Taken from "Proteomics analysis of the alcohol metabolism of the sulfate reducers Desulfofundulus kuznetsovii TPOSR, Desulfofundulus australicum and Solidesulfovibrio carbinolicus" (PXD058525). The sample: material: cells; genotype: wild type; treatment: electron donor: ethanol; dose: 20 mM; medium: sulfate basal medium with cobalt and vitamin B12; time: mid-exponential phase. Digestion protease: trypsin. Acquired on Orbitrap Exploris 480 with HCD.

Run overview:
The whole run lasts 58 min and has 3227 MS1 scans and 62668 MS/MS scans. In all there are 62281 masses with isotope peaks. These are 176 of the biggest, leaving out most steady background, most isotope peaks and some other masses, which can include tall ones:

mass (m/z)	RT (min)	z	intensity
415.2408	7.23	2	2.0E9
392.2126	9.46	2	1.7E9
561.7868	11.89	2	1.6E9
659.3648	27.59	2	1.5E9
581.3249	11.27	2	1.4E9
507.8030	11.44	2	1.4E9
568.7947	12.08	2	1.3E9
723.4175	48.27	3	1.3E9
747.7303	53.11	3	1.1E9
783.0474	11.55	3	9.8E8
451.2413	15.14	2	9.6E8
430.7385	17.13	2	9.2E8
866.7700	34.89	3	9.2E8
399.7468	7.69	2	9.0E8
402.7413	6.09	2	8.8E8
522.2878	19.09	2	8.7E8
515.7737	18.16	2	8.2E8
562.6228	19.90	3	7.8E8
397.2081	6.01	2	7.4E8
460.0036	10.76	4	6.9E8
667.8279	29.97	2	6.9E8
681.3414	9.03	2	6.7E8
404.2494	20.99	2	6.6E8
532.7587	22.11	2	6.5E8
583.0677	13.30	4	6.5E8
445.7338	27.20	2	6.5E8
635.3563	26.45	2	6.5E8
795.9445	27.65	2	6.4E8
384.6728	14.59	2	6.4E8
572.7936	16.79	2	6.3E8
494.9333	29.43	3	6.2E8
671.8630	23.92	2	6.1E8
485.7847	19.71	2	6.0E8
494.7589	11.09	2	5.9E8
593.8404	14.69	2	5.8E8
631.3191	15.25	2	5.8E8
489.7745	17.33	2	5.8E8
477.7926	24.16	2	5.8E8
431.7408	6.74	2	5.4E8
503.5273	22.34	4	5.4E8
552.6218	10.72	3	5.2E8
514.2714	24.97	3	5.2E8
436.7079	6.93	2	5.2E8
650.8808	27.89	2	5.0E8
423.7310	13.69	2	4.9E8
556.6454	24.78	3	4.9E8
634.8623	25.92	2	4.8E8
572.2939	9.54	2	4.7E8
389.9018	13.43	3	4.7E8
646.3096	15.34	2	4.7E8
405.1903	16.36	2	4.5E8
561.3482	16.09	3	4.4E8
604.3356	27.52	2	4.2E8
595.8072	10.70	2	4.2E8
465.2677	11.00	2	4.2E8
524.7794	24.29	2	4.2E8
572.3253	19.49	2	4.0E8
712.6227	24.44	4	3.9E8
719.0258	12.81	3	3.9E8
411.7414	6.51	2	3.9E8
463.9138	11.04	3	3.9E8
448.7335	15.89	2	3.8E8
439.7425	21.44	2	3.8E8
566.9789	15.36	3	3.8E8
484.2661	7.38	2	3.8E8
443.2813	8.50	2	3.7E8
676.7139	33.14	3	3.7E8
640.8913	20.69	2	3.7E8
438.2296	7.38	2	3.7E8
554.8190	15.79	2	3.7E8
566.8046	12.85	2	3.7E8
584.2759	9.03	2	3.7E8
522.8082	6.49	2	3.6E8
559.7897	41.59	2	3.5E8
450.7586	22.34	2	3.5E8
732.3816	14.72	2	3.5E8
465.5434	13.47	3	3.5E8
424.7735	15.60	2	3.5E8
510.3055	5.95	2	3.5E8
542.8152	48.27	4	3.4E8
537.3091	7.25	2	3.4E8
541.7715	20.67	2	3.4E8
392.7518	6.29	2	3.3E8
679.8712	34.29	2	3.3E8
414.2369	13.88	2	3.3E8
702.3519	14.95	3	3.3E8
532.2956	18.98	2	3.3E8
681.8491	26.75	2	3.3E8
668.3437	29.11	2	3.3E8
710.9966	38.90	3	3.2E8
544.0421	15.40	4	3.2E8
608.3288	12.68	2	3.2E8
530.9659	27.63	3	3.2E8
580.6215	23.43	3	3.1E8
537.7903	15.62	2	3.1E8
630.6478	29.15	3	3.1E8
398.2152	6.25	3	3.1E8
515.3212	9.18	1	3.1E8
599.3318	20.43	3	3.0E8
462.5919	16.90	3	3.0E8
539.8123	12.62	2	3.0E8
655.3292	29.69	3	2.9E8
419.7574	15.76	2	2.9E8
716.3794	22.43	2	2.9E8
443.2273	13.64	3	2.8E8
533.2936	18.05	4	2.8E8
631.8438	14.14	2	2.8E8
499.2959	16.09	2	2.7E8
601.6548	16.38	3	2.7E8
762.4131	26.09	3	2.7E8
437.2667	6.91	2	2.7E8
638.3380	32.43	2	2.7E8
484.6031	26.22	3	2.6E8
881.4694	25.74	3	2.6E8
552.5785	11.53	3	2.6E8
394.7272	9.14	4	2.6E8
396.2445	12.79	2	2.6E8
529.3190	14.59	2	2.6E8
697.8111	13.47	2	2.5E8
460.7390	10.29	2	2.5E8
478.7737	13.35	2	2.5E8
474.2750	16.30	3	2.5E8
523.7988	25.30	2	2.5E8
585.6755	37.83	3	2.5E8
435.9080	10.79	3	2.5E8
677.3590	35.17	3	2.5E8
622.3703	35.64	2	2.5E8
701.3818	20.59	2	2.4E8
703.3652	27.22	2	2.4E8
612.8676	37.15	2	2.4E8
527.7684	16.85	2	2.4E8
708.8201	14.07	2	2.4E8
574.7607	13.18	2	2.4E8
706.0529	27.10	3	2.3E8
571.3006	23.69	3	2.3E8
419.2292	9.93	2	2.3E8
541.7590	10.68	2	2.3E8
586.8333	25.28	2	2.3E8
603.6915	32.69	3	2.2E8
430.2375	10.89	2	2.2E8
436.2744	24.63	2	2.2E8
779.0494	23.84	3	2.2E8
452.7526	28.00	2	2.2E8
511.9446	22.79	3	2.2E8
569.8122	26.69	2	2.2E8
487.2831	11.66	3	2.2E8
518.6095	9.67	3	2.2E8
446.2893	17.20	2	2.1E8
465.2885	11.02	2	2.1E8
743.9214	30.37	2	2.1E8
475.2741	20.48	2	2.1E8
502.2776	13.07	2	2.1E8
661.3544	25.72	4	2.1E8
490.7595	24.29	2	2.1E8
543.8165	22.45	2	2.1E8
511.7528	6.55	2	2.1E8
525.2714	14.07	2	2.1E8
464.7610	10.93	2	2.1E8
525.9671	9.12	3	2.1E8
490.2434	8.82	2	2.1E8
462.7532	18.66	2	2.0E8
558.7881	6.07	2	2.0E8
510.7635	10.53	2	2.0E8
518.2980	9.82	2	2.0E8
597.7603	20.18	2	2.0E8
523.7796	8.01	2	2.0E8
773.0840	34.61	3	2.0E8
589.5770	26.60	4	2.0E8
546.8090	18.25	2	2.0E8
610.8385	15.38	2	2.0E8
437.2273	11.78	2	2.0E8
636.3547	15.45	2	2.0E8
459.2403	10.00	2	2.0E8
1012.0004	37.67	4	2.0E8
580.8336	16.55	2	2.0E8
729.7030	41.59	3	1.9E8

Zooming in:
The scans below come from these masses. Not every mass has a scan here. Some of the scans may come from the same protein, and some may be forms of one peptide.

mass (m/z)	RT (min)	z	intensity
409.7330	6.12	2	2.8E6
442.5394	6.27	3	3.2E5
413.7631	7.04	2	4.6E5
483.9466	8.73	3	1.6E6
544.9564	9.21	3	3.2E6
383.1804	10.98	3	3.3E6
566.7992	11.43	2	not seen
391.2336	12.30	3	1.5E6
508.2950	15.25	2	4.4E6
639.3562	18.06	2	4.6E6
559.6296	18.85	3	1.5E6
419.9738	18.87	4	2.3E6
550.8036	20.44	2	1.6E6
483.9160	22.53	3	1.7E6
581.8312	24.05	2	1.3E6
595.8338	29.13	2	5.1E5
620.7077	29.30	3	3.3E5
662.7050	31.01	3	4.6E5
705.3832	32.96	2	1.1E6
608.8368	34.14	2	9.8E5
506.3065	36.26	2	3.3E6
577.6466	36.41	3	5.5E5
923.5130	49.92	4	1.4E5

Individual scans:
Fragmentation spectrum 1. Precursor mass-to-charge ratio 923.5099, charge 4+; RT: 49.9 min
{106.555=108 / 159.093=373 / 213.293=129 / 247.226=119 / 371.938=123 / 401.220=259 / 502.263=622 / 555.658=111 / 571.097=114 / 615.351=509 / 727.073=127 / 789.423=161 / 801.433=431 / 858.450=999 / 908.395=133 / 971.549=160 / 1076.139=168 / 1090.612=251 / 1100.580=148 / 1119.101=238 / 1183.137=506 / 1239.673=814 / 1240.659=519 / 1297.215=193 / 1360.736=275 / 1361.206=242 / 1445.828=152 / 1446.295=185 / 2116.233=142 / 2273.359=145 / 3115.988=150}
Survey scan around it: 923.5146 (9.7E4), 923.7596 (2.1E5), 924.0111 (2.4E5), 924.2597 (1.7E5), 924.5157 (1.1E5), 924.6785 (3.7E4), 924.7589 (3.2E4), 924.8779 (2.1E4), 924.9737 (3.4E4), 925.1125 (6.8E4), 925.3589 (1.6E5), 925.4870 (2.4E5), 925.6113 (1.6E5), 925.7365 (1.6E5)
Putative peptide: SEKLSFAQLQELTGLHPTVVGELIELGWITPER
Estimated confidence: 90%
Peak labels: y3 +PER (401.220), y4 +T (502.263), y5 +I (615.351), y6 +W (801.433), y7 +G (858.450), y8 +L (971.549), y9 +E (1100.580), b20^3 (727.073), b22^2 +GE (1183.137), b23^2 +L (1239.673), b25^2 +IE (1360.736), imm. W (159.093)

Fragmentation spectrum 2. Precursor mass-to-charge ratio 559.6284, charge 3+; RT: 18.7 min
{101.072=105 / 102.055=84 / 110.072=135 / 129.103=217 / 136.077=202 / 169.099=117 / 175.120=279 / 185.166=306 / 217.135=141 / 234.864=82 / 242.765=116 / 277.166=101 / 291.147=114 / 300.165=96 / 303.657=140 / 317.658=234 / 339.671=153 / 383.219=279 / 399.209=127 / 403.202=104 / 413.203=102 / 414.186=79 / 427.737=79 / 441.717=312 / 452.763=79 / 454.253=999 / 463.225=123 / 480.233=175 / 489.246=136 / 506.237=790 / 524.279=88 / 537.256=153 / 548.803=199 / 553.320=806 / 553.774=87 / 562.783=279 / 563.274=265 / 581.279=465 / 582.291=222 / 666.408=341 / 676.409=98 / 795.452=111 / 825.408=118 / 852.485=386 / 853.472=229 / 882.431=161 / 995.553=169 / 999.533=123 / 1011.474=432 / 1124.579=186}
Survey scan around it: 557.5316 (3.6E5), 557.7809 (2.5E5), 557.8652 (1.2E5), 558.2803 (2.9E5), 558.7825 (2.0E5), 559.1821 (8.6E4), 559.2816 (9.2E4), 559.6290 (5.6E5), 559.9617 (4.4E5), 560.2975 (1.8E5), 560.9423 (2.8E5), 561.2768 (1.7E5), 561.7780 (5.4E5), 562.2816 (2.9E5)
Putative peptide: ARHDTPFGELVAAHR
Estimated confidence: 99%
Peak labels: y1 +R (175.120), y3 +AH (383.219), y4 +A (454.253), y5 +V (553.320), y5^2 (277.166), y6 +L (666.408), y7 +E (795.452), y8 +G (852.485), y9 +F (999.533), y10^2 +P (548.803), b4 (480.233), b5 +T (581.279), b5^2 (291.147), b6^2 +P (339.671), b7 +F (825.408), b7^2 (413.203), b8 +G (882.431), b8^2 (441.717), b9 +E (1011.474), b9^2 (506.237), b10^2 +L (562.783), b5-18 (563.274), b10-18^2 (553.774), internal TPFG (403.202), imm. E (102.055), imm. H (110.072)

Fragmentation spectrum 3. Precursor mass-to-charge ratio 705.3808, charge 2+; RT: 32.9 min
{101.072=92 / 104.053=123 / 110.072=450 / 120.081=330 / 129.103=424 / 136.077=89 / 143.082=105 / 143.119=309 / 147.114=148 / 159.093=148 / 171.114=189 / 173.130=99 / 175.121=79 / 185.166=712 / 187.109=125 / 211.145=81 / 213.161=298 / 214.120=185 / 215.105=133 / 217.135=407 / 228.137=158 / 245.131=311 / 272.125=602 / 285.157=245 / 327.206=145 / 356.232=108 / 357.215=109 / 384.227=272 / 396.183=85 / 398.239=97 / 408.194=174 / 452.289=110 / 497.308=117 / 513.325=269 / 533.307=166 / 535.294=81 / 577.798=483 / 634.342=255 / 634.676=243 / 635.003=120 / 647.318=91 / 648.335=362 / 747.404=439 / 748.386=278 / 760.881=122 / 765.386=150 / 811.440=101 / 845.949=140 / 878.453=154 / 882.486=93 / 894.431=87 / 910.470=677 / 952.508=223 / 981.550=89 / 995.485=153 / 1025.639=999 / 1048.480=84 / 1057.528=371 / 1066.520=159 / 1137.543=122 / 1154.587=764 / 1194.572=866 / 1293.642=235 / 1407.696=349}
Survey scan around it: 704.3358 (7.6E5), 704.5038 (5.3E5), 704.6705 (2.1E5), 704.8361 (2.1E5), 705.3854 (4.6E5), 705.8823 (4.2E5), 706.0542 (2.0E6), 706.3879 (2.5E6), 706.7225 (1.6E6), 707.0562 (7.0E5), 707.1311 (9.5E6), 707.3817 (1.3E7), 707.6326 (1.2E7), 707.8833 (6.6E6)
Putative peptide: AALPFYVDSSLAR
Estimated confidence: 99%
Peak labels: y1 +R (175.121), y5 (533.307), y6 +D (648.335), y7 +V (747.404), y8 +Y (910.470), y9 +F (1057.528), y10 +P (1154.587), y10^2 (577.798), y11^2 +L (634.342), b2 +AA (143.082), internal PFY (408.194), imm. F (120.081), imm. Y (136.077)
Further peaks fit a co-eluting peptide: IVGGVAVINVGAATETEMKEK (3+, m/z 706.05): y1 (147.114), b2 (213.161), b4 (327.206), b6 (497.308), y4 (535.294), y6 (765.386), y7 (894.431), y9 (1066.520), y11 (1194.572), y12 (1293.642)

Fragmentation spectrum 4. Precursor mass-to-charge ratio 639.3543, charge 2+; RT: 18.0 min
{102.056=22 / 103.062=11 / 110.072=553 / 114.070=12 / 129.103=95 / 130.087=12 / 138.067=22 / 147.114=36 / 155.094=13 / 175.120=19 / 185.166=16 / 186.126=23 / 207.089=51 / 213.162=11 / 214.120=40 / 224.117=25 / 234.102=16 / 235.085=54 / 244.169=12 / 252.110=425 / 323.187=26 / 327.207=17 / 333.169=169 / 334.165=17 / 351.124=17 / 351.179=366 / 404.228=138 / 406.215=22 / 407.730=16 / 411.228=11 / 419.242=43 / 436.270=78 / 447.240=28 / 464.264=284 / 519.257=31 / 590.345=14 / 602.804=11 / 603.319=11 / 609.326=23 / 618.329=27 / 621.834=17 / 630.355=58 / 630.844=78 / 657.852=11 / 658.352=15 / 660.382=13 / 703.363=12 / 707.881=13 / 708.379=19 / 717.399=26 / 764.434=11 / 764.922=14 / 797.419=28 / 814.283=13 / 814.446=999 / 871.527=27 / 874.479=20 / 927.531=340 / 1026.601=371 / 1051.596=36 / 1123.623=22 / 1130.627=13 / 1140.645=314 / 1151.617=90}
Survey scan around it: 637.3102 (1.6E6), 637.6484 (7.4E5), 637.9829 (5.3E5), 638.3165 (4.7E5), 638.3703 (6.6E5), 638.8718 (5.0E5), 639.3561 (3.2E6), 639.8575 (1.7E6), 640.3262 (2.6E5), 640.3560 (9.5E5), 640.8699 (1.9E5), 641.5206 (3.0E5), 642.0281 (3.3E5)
Putative peptide: HNVLPVVDATGR
Estimated confidence: 99%
Peak labels: y1 +R (175.120), y4 +ATG (404.228), y5 +D (519.257), y6 +V (618.329), y7 +V (717.399), y8 +P (814.446), y8^2 (407.730), y9 +L (927.531), y10 +V (1026.601), y11 +N (1140.645), b2 +HN (252.110), b3 +V (351.179), b4 +L (464.264), b6 +PV (660.382), b8 +VD (874.479), y8-17 (797.419), y11-17 (1123.623), b2-18 (234.102), b2-17 (235.085), b3-18 (333.169), b4-17 (447.240), a2 (224.117), a3 (323.187), a4 (436.270), precursor-18^2 (630.355), precursor-17^2 (630.844), internal VL-28 (185.166), internal NV-28 (186.126), internal VL (213.162), internal NV (214.120), internal NVL (327.207), internal PVVD (411.228), imm. H (110.072)

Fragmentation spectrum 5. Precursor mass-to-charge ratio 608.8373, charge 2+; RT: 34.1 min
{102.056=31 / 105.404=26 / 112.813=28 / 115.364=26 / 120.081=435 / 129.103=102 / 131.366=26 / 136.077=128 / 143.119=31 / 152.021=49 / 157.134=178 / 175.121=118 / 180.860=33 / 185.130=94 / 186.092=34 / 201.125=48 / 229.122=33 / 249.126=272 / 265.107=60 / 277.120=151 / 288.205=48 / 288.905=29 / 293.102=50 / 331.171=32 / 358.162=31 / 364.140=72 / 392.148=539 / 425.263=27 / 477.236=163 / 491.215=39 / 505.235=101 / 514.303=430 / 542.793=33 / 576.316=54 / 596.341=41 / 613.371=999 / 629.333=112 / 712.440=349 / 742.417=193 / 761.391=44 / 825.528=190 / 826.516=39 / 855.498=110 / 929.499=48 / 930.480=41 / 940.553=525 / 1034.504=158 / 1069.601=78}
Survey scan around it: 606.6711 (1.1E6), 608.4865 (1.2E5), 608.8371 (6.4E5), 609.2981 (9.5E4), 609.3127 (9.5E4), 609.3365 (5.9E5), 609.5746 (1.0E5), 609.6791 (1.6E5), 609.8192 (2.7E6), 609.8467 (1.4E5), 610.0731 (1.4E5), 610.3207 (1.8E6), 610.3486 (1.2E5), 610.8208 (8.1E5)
Putative peptide: FEDIVPILDR
Estimated confidence: 99%
Peak labels: y1 +R (175.121), y5 (613.371), y6 +V (712.440), y7 +I (825.528), y8 +D (940.553), y9 +E (1069.601), b2 +FE (277.120), b3 +D (392.148), b4 +I (505.235), y5-17 (596.341), a2 (249.126), a4 (477.236), internal DI-28 (201.125), internal DI (229.122), internal EDI (358.162), imm. E (102.056), imm. F (120.081)

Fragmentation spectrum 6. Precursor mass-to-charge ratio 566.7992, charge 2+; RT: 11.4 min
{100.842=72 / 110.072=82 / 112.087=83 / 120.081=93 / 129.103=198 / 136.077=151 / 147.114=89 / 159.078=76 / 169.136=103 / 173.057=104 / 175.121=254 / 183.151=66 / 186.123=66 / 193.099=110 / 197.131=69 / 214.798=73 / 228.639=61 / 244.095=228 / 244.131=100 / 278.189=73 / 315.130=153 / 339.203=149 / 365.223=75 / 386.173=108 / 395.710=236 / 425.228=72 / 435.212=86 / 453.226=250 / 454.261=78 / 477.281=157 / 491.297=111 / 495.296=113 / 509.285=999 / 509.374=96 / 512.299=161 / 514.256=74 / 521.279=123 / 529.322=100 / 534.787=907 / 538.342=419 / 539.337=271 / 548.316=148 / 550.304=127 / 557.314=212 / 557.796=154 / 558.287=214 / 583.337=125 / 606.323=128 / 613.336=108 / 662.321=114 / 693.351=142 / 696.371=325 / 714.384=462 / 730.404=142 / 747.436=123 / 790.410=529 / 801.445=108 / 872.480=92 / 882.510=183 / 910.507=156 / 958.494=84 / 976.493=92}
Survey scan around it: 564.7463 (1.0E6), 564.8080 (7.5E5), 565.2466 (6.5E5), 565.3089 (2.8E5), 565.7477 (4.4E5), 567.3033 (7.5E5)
Putative peptide: DGAAAFAPTRR
Estimated confidence: 95%
Peak labels: y1 +R (175.121), y4 +PTR (529.322), y6 +FA (747.436), y10^2 (509.285), b2 +DG (173.057), b3 +A (244.095), b4 +A (315.130), b5 +A (386.173), b10 (958.494), y4-17 (512.299), y5-17 (583.337), y6-17 (730.404), y7-17 (801.445), y8-17 (872.480), precursor-18^2 (557.796), precursor-17^2 (558.287), imm. R-17 (112.087), imm. F (120.081)

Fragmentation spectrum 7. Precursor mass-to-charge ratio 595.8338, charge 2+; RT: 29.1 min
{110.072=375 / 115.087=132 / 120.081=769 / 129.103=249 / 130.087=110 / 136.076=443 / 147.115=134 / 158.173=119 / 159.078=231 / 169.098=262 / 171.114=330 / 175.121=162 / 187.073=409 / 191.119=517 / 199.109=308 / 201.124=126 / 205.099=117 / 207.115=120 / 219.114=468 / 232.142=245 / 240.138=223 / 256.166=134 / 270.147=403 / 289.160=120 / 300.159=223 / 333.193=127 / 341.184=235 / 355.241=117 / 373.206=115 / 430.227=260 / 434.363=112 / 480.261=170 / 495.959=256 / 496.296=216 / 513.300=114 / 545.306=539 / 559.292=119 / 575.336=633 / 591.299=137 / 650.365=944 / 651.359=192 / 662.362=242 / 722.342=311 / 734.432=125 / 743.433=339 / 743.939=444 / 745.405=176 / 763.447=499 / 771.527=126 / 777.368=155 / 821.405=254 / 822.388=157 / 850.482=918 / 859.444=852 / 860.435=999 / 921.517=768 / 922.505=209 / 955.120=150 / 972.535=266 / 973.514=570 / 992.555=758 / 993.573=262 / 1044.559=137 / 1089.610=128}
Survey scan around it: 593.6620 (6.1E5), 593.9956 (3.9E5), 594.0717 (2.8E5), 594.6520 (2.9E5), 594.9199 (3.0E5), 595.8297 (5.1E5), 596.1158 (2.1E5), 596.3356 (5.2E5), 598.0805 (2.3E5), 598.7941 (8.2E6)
Putative peptide: TPAASLGLFTGR
Estimated confidence: 99%
Peak labels: y1 +R (175.121), y2 +G (232.142), y3 +T (333.193), y4 +F (480.261), y6 +GL (650.365), y7 +L (763.447), y8 +S (850.482), y9 +A (921.517), y10 +A (992.555), y11 +P (1089.610), y11^2 (545.306), b2 +TP (199.109), b3 +A (270.147), b4 +A (341.184), y5-18 (575.336), a2 (171.114), internal PAA (240.138), imm. F (120.081)

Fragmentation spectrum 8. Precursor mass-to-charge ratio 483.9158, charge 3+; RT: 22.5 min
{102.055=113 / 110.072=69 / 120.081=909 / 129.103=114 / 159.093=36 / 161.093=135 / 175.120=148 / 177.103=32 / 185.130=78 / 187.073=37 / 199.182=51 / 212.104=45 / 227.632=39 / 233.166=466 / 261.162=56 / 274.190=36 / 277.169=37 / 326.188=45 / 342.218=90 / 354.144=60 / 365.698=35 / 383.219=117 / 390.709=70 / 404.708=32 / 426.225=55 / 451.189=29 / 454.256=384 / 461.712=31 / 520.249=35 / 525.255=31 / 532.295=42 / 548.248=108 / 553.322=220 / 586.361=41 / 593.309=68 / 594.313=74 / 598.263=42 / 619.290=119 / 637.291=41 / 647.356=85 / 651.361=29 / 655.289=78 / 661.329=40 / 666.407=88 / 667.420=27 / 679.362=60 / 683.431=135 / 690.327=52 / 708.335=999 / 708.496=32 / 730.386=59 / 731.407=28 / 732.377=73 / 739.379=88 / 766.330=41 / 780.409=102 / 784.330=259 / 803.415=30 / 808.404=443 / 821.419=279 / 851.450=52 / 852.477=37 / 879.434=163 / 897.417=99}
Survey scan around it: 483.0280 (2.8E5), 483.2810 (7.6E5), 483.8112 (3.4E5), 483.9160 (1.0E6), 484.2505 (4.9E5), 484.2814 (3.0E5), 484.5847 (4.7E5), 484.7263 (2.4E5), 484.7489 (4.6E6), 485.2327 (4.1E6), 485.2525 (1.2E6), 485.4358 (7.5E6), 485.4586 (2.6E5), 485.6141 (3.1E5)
Relative to scan 2, the neutral mass is about 227.14 Da lighter. Recurring here: that scan's y1, y3, y4, y5, y5^2, y6 and y8. Shifted by that mass: that scan's b5 to 354.144 (b3 here), b7 to 598.263 (b5 here), b8 to 655.289 (b6 here), b9 to 784.330 (b7 here).
Putative peptide: HDTPFGELVAAHR
Estimated confidence: 99%
Peak labels: y1 +R (175.120), y3 +AH (383.219), y4 +A (454.256), y4^2 (227.632), y5 +V (553.322), y5^2 (277.169), y6 +L (666.407), y8 +GE (852.477), b3 +HDT (354.144), b4 +P (451.189), b5 +F (598.263), b6 +G (655.289), b7 +E (784.330), b8 +L (897.417), b7-18 (766.330), b10-18^2 (525.255), imm. E (102.055), imm. H (110.072), imm. F (120.081)
Further peaks fit a co-eluting peptide: FIDRFEAA (2+, m/z 484.75): y2 (161.093), b2 (261.162), b4 (532.295), y5 (593.309), b5 (679.362), y6 (708.335), b6 (808.404), y7 (821.419)

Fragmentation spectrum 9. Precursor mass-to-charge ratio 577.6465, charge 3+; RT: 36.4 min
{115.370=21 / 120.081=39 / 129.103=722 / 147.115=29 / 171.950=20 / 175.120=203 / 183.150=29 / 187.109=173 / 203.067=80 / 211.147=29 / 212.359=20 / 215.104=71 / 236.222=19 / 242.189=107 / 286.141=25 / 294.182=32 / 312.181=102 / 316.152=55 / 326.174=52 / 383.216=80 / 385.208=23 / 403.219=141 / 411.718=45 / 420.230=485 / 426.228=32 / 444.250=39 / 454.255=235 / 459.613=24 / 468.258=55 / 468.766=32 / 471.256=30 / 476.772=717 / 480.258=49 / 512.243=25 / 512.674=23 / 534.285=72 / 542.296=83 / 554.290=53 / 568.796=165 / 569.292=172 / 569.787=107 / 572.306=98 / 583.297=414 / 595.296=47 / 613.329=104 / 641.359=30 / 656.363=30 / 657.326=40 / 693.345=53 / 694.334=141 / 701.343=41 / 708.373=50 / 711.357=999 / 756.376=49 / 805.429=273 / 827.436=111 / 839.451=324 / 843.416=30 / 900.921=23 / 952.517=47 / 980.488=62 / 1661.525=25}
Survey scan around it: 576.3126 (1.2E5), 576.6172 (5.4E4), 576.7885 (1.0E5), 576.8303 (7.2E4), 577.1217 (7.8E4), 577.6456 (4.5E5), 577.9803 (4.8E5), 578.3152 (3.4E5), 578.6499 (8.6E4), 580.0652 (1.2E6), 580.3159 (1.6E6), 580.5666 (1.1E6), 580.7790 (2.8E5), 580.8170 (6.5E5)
Putative peptide: DVAAGKDVAVPLDWFK
Estimated confidence: 99%
Peak labels: y1 +K (147.115), y2 +F (294.182), y3 +W (480.258), y4 +D (595.296), y5 +L (708.373), y6 +P (805.429), y6^2 (403.219), b2 +DV (215.104), b3 +A (286.141), b6 +AGK (542.296), b7 +D (657.326), b9 +VA (827.436), y1-18 (129.103), a2 (187.109), imm. F (120.081)

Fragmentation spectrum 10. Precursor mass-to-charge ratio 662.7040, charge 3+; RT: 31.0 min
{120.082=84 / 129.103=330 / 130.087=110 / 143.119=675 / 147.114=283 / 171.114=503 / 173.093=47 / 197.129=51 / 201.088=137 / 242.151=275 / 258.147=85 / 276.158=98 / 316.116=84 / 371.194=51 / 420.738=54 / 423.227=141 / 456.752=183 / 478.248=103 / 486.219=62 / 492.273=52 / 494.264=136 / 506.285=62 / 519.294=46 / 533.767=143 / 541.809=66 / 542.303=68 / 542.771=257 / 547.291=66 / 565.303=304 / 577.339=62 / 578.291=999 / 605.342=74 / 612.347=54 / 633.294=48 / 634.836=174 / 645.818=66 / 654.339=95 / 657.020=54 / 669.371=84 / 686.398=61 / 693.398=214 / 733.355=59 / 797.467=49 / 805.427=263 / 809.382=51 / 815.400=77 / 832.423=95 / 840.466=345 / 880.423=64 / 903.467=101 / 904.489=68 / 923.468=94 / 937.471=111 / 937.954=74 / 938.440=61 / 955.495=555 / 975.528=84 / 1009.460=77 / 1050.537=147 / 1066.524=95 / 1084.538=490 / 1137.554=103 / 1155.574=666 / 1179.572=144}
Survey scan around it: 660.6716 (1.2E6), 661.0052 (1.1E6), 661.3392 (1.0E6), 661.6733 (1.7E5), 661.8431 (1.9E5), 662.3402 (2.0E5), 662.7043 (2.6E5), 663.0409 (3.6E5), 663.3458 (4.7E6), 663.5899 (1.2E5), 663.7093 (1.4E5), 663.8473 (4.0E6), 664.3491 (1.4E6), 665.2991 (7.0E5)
Against scan 9, the neutral mass is about 255.17 Da heavier. The peaks in common include scan 9's y1 and y6. Moved by the same mass: that scan's b6 to 797.467 (b8 here).
Putative peptide: VRDVAAGKDVAVPLDWFK
Estimated confidence: 90%
Peak labels: y1 +K (147.114), y6 (805.427), y7 +V (904.489), y8 +A (975.528), b6 (612.347), b7 +G (669.371), b8 +K (797.467), b9^2 +D (456.752), b10^2 +V (506.285), b11^2 +A (541.809), y1-18 (129.103), y1-17 (130.087), precursor-17^3 (657.020), imm. F (120.082)
Further peaks fit a co-eluting peptide: GLAEDFKAAFEK (2+, m/z 663.35): b2 (171.114), b3 (242.151), y2 (276.158), b4 (371.194), y3 (423.227), b5 (486.219), y4 (494.264), y5 (565.303), b6 (633.294), y6 (693.398), b8 (832.423), y7 (840.466), b9 (903.467), y8 (955.495), b10 (1050.537), y9 (1084.538), y10 (1155.574), b11 (1179.572)

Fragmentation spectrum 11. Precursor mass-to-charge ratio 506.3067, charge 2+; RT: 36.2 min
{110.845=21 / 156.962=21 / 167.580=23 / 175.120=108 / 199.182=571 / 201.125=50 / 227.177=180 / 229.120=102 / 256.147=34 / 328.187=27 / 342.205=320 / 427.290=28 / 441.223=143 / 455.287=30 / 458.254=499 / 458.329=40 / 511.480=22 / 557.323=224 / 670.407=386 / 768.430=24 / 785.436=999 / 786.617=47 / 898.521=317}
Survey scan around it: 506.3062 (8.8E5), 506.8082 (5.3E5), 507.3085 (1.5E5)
Putative peptide: ILDLVPWR
Estimated confidence: 99%
Peak labels: y1 +R (175.120), y3 +PW (458.254), y4 +V (557.323), y5 +L (670.407), y6 +D (785.436), y7 +L (898.521), b2 +IL (227.177), b3 +D (342.205), b4 +L (455.287), y3-17 (441.223), a2 (199.182), internal LD-28 (201.125), internal LD (229.120), internal DLV (328.187)

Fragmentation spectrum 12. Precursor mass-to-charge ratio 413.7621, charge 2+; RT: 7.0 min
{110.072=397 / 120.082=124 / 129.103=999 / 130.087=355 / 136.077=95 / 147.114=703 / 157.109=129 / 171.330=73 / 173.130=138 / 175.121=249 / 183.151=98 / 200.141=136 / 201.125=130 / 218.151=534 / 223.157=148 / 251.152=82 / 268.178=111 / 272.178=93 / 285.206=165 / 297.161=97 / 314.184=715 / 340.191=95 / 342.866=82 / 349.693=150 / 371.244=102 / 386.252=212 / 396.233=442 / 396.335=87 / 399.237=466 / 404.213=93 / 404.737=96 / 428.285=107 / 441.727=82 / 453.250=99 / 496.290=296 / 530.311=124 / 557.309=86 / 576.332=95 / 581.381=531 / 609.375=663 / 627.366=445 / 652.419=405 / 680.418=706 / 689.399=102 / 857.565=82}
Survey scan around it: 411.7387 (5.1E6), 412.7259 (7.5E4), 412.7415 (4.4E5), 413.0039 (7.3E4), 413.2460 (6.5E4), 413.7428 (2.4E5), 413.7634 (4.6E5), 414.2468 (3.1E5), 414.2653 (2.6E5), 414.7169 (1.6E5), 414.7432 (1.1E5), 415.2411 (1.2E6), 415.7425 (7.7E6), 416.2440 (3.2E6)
Putative peptide: RIEPIAK
Estimated confidence: 75%
Peak labels: y1 +K (147.114), y2 +A (218.151), y4 +PI (428.285), b3 +RIE (399.237), b4 +P (496.290), b5 +I (609.375), b6 +A (680.418), y1-18 (129.103), y1-17 (130.087), y2-18 (200.141), y2-17 (201.125), a3 (371.244), a5 (581.381), a6 (652.419), internal IEP (340.191)

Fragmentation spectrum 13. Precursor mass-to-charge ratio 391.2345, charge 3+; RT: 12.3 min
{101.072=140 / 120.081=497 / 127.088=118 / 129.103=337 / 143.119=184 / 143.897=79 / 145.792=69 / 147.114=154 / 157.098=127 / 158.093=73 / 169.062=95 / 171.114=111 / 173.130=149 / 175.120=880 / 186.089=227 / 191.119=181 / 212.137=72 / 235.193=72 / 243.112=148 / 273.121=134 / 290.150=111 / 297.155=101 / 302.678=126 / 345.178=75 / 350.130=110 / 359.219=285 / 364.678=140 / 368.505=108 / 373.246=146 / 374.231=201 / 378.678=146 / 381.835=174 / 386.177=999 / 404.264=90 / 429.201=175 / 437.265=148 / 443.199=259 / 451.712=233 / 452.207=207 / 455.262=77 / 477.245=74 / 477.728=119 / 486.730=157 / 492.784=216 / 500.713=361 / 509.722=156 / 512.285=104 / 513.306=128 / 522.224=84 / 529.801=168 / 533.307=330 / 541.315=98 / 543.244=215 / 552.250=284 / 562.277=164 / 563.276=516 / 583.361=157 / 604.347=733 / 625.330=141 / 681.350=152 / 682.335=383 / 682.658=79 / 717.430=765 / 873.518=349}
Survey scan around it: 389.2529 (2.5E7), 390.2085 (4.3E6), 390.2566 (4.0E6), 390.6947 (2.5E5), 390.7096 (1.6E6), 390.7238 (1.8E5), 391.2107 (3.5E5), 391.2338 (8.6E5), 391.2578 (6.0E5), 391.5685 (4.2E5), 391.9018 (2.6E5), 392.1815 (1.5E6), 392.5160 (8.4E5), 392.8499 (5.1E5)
Putative peptide: LGQGVLAETKR
Estimated confidence: 99%
Peak labels: y1 +R (175.120), y3 +TK (404.264), y4 +E (533.307), y5 +A (604.347), y5^2 (302.678), y6 +L (717.430), y6^2 (359.219), y8 +GV (873.518), y8^2 (437.265), y10^2 +GQ (529.801), b2 +LG (171.114), b5 +QGV (455.262), y1-17 (158.093), y9-17^2 (492.784), a2 (143.119), internal GQG (243.112), imm. Q (101.072)

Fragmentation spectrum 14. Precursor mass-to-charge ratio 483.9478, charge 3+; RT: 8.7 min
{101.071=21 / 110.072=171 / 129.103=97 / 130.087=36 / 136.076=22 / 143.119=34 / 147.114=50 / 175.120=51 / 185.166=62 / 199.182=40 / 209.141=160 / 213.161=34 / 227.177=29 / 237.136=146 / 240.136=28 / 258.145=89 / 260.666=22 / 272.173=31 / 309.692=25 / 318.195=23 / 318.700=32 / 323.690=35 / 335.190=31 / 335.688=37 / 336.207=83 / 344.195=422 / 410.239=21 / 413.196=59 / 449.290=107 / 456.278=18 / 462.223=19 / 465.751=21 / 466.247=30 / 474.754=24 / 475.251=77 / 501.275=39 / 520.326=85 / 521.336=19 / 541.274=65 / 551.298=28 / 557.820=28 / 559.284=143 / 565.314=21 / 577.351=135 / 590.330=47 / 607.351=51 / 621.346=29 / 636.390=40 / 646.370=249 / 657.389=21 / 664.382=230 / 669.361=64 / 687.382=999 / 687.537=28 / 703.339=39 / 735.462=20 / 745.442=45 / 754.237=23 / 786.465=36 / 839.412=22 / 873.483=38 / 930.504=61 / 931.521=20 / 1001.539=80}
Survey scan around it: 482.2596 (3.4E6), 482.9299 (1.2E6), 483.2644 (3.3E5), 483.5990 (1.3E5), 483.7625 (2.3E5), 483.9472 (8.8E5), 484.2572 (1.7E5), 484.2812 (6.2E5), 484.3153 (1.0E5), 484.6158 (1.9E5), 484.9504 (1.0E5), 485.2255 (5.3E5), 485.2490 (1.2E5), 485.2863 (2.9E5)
Putative peptide: HVVIAGSVPARSEK
Estimated confidence: 99%
Peak labels: y1 +K (147.114), y5 (590.330), y6 +P (687.382), y6^2 (344.195), y8 +SV (873.483), y9 +G (930.504), y9^2 (465.751), y10 +A (1001.539), y10^2 (501.275), y11^2 +I (557.820), y12^2 +V (607.351), b2 +HV (237.136), b3 +V (336.207), b4 +I (449.290), b5 +A (520.326), b5^2 (260.666), b6 +G (577.351), b7 +S (664.382), y1-18 (129.103), y1-17 (130.087), y2-18 (258.145), y6-18^2 (335.190), b3-18 (318.195), b7-18 (646.370), b7-18^2 (323.690), b8-18 (745.442), a2 (209.141), a7 (636.390), internal VI-28 (185.166), internal VI (213.161), internal PARSE (541.274), imm. H (110.072)

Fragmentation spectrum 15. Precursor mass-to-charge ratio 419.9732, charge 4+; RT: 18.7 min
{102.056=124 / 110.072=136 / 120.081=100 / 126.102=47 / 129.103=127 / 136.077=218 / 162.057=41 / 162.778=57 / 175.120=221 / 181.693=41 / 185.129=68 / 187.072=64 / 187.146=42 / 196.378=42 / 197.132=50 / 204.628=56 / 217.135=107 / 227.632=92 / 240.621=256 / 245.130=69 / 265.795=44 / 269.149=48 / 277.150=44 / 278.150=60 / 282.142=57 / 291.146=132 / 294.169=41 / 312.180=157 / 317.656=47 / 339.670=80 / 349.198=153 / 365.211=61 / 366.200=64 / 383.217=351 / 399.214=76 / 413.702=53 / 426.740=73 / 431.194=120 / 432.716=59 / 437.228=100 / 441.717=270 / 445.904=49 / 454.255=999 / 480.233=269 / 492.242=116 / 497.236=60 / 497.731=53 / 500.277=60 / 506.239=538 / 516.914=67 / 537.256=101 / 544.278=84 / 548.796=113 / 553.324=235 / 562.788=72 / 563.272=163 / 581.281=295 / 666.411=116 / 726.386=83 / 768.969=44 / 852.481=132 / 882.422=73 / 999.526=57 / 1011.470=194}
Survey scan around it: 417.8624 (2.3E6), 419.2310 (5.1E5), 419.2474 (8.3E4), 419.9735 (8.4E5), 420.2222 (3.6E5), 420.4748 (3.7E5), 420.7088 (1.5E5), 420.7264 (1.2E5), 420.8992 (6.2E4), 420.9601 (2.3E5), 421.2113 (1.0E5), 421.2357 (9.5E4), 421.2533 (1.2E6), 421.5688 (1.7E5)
The same neutral mass as scan 2, in a different charge state and at about the same time. Shared peaks include that scan's y1, y3, y4, y5, y6, y8, y9 and y10^2.
Putative peptide: ARHDTPFGELVAAHR
Estimated confidence: 99%
Peak labels: y1 +R (175.120), y2 +H (312.180), y3 +A (383.217), y4 +A (454.255), y4^2 (227.632), y5 +V (553.324), y6 +L (666.411), y8 +GE (852.481), y8^2 (426.740), y9 +F (999.526), y9^2 (500.277), y10^2 +P (548.796), y10^3 (366.200), b3 +ARH (365.211), b4 +D (480.233), b4^2 (240.621), b5 +T (581.281), b5^2 (291.146), b6^2 +P (339.670), b8 +FG (882.422), b8^2 (441.717), b9 +E (1011.470), b9^2 (506.239), b10^2 +L (562.788), y2-18 (294.169), y4-17 (437.228), b5-18 (563.272), b5-18^2 (282.142), b8-18^2 (432.716), b9-18^2 (497.236), b9-17^2 (497.731), internal GE (187.072), internal PF-28 (217.135), internal PF (245.130), internal PFGE (431.194), internal PFGEL (544.278), imm. E (102.056), imm. H (110.072), imm. F (120.081)

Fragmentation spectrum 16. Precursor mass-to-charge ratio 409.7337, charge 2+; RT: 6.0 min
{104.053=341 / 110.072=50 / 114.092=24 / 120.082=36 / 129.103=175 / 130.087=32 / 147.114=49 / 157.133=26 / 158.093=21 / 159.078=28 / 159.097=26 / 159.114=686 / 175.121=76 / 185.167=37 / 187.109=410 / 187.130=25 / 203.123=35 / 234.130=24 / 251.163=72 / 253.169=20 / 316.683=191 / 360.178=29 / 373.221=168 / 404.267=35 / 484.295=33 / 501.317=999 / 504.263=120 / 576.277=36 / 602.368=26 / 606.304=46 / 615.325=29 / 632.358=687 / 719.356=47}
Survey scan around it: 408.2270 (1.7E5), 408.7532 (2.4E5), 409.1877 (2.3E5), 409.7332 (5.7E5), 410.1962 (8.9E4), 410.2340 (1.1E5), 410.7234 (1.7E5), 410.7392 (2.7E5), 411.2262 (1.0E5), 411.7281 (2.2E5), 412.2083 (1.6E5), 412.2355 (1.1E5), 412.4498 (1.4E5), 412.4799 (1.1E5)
Putative peptide: SVMPTRK
Estimated confidence: 70%
Peak labels: y1 +K (147.114), y3 +TR (404.267), y4 +P (501.317), y4^2 (251.163), y5 +M (632.358), y5^2 (316.683), b2 +SV (187.109), y1-18 (129.103), y1-17 (130.087), y4-17 (484.295), a2 (159.114), imm. M (104.053)

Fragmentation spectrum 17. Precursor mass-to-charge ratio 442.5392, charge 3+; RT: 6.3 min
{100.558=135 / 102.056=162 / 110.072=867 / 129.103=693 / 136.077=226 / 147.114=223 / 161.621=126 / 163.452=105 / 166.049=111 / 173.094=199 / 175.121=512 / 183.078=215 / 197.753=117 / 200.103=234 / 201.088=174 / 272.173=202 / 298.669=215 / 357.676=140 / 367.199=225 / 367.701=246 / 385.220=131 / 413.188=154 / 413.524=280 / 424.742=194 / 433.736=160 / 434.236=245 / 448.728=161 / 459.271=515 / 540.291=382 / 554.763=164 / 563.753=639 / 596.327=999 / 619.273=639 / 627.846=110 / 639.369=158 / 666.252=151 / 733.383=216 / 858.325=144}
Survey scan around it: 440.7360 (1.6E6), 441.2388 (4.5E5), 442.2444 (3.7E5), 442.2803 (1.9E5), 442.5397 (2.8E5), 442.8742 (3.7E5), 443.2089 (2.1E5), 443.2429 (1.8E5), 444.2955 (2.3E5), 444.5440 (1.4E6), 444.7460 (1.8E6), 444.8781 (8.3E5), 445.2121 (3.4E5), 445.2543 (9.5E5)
Putative peptide: AQDDYHHGNLR
Estimated confidence: 99%
Peak labels: y1 +R (175.121), y4 +GNL (459.271), y5 +H (596.327), y5^2 (298.669), y6 +H (733.383), y6^2 (367.199), y7^2 +Y (448.728), y9^2 +DD (563.753), b2 +AQ (200.103), y3-17 (385.220), y10-17^2 (619.273), b2-17 (183.078), imm. H (110.072), imm. Y (136.077)

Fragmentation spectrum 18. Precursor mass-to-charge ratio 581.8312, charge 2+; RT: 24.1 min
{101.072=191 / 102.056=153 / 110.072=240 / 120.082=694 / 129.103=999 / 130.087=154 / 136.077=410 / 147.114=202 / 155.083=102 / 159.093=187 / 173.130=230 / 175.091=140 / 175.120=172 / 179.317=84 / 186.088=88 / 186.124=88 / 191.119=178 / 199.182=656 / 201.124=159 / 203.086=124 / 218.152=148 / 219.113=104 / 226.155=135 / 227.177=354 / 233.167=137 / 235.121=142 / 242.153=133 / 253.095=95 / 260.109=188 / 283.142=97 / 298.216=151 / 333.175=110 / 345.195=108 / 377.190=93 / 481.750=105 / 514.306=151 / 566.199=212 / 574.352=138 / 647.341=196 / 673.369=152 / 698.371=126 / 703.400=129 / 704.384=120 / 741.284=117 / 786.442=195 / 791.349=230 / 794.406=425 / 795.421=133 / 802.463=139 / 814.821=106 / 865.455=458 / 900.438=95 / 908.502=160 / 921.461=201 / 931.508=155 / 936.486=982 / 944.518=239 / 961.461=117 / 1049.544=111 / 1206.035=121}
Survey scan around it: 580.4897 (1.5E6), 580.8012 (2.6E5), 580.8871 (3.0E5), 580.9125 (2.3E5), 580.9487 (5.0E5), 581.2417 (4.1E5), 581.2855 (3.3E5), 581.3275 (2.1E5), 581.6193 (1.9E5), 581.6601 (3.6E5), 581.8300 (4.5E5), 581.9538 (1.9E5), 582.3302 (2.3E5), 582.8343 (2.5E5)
Putative peptide: LLAAFESQGVK
Estimated confidence: 99%
Peak labels: y1 +K (147.114), y6 (647.341), y7 +F (794.406), y8 +A (865.455), y9 +A (936.486), b2 +LL (227.177), b3 +A (298.216), y1-18 (129.103), y1-17 (130.087), a2 (199.182), imm. Q (101.072), imm. E (102.056), imm. F (120.082)

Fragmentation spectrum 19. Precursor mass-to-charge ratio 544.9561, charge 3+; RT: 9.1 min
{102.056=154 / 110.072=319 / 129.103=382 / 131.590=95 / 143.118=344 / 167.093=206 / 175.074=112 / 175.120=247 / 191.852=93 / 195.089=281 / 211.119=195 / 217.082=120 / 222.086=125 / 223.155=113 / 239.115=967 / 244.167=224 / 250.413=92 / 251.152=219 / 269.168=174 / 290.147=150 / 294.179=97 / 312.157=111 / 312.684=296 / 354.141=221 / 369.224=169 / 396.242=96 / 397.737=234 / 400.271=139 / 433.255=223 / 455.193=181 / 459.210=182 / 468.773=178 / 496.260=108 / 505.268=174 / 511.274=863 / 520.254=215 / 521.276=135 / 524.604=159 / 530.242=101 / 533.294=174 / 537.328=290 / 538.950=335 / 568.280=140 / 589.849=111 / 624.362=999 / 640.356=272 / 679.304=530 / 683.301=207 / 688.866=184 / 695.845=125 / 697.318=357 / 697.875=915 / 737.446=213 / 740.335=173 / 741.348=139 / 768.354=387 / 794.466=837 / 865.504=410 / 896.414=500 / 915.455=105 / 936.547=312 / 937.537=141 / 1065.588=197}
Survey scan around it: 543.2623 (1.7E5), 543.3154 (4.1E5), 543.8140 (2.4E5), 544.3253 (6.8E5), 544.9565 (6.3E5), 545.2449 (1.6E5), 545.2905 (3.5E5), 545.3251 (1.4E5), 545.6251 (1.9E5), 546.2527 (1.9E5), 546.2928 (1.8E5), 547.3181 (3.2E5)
Putative peptide: THDTIEAAGLSHRPK
Estimated confidence: 99%
Peak labels: y2 +PK (244.167), y3 +R (400.271), y4 +H (537.328), y4^2 (269.168), y5 +S (624.362), y5^2 (312.684), y6 +L (737.446), y6^2 (369.224), y7 +G (794.466), y7^2 (397.737), y8 +A (865.504), y8^2 (433.255), y9 +A (936.547), y9^2 (468.773), y10 +E (1065.588), y10^2 (533.294), y12^2 +TI (640.356), y13^2 +D (697.875), y14^3 +H (511.274), b2 +TH (239.115), b3 +D (354.141), b4 +T (455.193), b5 +I (568.280), b6 +E (697.318), b7 +A (768.354), b9 +AG (896.414), y1-18 (129.103), y13-18^2 (688.866), b6-18 (679.304), a2 (211.119), precursor-18^3 (538.950), internal DT (217.082), internal DTIE (459.210), imm. E (102.056), imm. H (110.072)

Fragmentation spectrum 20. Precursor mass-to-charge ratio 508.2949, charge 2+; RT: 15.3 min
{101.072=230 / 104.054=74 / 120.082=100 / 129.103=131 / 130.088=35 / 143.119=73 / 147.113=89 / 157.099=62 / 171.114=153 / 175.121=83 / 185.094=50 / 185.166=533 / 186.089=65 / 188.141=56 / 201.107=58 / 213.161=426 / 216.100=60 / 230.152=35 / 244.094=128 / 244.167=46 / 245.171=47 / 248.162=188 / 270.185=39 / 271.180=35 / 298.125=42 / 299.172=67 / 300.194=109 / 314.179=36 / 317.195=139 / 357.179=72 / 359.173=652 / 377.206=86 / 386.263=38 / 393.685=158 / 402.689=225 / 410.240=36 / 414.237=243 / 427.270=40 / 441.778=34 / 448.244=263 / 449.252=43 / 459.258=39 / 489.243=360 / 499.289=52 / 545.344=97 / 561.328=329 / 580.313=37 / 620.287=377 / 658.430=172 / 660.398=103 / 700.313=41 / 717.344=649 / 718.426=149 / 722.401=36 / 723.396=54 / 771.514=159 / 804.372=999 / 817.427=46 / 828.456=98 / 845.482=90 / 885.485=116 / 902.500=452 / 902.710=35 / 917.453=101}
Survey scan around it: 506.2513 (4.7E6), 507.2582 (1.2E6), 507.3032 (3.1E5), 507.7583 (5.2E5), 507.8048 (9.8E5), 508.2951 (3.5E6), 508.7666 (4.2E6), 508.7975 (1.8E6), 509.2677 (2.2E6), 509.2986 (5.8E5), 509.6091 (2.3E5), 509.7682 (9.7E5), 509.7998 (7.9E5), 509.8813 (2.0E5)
Compared with scan 13, the neutral mass is about 156.11 Da lighter. The peaks in common include scan 13's b2. Moved by the same mass: scan 13's y3 to 248.162 (y2 here), y4 to 377.206 (y3 here), y5 to 448.244 (y4 here), y6 to 561.328 (y5 here).
Putative peptide: LGQGVLAETK
Estimated confidence: 99%
Peak labels: y1 +K (147.113), y2 +T (248.162), y3 +E (377.206), y4 +A (448.244), y5 +L (561.328), y6 +V (660.398), y8 +QG (845.482), y9 +G (902.500), b2 +LG (171.114), b3 +Q (299.172), y1-18 (129.103), y1-17 (130.088), y2-18 (230.152), y8-17 (828.456), y8-18^2 (414.237), a2 (143.119), a3 (271.180), precursor-18^2 (499.289), internal GVL (270.185), imm. Q (101.072)
Further peaks fit a co-eluting peptide: VLSPMGDAAR (2+, m/z 508.77): y1 (175.121), b2 (213.161), b3 (300.194), y3 (317.195), y5 (489.243), y6 (620.287), y7 (717.344), y8 (804.372), y9 (917.453)

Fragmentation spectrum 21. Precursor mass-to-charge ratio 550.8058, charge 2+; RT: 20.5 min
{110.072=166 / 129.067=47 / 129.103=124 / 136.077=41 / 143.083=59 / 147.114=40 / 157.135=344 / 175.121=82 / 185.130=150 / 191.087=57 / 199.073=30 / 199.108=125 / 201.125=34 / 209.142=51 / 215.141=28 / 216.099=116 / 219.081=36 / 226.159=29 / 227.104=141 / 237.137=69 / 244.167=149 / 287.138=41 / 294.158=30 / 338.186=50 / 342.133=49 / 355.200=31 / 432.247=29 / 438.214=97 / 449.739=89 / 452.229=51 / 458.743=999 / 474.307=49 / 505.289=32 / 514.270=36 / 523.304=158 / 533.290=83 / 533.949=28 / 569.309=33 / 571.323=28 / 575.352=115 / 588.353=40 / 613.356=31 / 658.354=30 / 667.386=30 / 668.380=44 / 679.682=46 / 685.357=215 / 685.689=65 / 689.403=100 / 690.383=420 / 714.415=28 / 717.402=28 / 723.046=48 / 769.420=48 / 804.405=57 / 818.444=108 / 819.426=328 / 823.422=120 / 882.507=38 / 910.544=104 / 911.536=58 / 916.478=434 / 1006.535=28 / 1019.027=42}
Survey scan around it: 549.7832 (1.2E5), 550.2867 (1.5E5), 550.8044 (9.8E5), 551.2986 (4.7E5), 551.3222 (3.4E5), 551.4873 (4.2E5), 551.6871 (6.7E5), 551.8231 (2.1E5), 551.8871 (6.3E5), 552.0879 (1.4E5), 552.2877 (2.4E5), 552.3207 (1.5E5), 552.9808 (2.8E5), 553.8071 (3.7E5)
Putative peptide: ALPEDTSVLR
Estimated confidence: 99%
Peak labels: y1 +R (175.121), y4 +SVL (474.307), y5 +T (575.352), y6 +D (690.383), y7 +E (819.426), y8 +P (916.478), y8^2 (458.743), b2 +AL (185.130), y8-18^2 (449.739), a2 (157.135), internal PE-28 (199.108), internal PE (227.104), internal PED (342.133)
Further peaks fit a co-eluting peptide: SMLTVHIDGK (2+, m/z 550.80): y1 (147.114), b2 (219.081), y4 (432.247), y5 (569.309), y6 (668.380), y7 (769.420), y8 (882.507)

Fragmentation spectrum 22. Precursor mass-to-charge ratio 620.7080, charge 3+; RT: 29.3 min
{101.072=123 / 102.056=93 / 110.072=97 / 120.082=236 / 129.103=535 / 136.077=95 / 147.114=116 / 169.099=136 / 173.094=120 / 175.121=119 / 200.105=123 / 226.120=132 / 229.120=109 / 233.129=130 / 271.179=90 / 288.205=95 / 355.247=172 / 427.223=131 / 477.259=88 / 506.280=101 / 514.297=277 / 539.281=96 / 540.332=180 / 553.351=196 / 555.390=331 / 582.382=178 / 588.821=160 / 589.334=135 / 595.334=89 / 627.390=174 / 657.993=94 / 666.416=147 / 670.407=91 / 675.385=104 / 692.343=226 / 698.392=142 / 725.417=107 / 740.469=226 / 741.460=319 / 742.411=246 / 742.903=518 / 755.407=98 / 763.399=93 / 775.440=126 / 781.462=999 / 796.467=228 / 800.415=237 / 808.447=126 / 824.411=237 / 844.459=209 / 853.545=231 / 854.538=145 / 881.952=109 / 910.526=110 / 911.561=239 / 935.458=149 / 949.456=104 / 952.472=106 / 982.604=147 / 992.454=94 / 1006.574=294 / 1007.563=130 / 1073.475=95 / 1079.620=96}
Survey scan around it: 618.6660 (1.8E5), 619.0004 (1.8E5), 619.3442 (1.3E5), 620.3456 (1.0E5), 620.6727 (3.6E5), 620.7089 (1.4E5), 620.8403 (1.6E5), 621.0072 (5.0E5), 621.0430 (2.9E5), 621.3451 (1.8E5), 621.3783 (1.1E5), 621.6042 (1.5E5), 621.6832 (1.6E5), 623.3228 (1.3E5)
Putative peptide: RVVPTIDPAGIADPVLVK
Estimated confidence: 99%
Peak labels: y1 +K (147.114), y5 (555.390), y6 +D (670.407), y7 +A (741.460), y8 +I (854.538), y9 +G (911.561), y10 +A (982.604), y11^2 +P (540.332), b3 +RVV (355.247), b5 +PT (553.351), b7 +ID (781.462), b10 +PAG (1006.574), y1-18 (129.103), y12-17^2 (589.334), b2-17^2 (120.082), b15-18^2 (742.411), b15-17^2 (742.903), internal PAG (226.120), internal PTID (427.223)

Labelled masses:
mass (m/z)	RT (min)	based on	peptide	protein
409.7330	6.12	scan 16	SVMPTRK (uncertain)	YcaO domain-containing protein (A0A4P6HLY3), if the peptide is right
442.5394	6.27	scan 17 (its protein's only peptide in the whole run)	AQDDYHHGNLR	TetR/AcrR family transcriptional regulator (A0A4P6HIX6) (rests on one peptide)
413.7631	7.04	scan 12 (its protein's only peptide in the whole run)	RIEPIAK (uncertain)	Lysophospholipase (A0A4P6HLK7), if the peptide is right (rests on one peptide)
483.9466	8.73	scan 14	HVVIAGSVPARSEK	MerR family transcriptional regulator (A0A4P6HIJ1)
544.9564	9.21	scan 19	THDTIEAAGLSHRPK	YcaO domain-containing protein (A0A4P6HLY3)
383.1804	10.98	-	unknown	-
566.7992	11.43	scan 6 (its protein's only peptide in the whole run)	DGAAAFAPTRR	ATPase (A0A4P6HHN9) (rests on one peptide)
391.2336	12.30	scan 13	LGQGVLAETKR	YcaO domain-containing protein (A0A4P6HLY3)
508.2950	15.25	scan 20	LGQGVLAETK	YcaO domain-containing protein (A0A4P6HLY3)
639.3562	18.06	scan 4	HNVLPVVDATGR	CBS domain-containing protein (A0A4P6HQ95)
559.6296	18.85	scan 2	ARHDTPFGELVAAHR	CBS domain-containing protein (A0A4P6HQ95)
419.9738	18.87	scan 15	ARHDTPFGELVAAHR	CBS domain-containing protein (A0A4P6HQ95)
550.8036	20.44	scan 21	ALPEDTSVLR	CBS domain-containing protein (A0A4P6HQ95)
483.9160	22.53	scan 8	HDTPFGELVAAHR	CBS domain-containing protein (A0A4P6HQ95)
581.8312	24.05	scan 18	LLAAFESQGVK	YcaO domain-containing protein (A0A4P6HLY3)
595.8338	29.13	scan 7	TPAASLGLFTGR	YcaO domain-containing protein (A0A4P6HLY3)
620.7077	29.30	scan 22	RVVPTIDPAGIADPVLVK	YcaO domain-containing protein (A0A4P6HLY3)
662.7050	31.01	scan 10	VRDVAAGKDVAVPLDWFK	YcaO domain-containing protein (A0A4P6HLY3)
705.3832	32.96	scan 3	AALPFYVDSSLAR	CBS domain-containing protein (A0A4P6HQ95)
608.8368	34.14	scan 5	FEDIVPILDR	YcaO domain-containing protein (A0A4P6HLY3)
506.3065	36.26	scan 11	ILDLVPWR	YcaO domain-containing protein (A0A4P6HLY3)
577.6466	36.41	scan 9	DVAAGKDVAVPLDWFK	YcaO domain-containing protein (A0A4P6HLY3)
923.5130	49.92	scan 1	SEKLSFAQLQELTGLHPTVVGELIELGWITPER	MerR family transcriptional regulator (A0A4P6HIJ1)

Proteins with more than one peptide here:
- Scans 1 and 14: 2 peptides of MerR family transcriptional regulator (C3Y92_06825, A0A4P6HIJ1, Solidesulfovibrio carbinolicus). These scans cover residues 5-48 of its 105 residues.
- Scans 2, 3, 4, 8, 15 and 21: 5 peptides of CBS domain-containing protein (C3Y92_17195, A0A4P6HQ95, Solidesulfovibrio carbinolicus). These scans cover residues 14-28, 56-78 and 119-130 of its 150 residues.
- Scans 5, 7, 9, 10, 11, 13, 18, 19, 20 and 22: 10 peptides of YcaO domain-containing protein (C3Y92_13640, A0A4P6HLY3, Solidesulfovibrio carbinolicus). These scans cover residues 2-16, 42-52, 152-159, 163-180, 219-247, 394-405 and 484-493 of its 582 residues. Scan 16 may belong here too.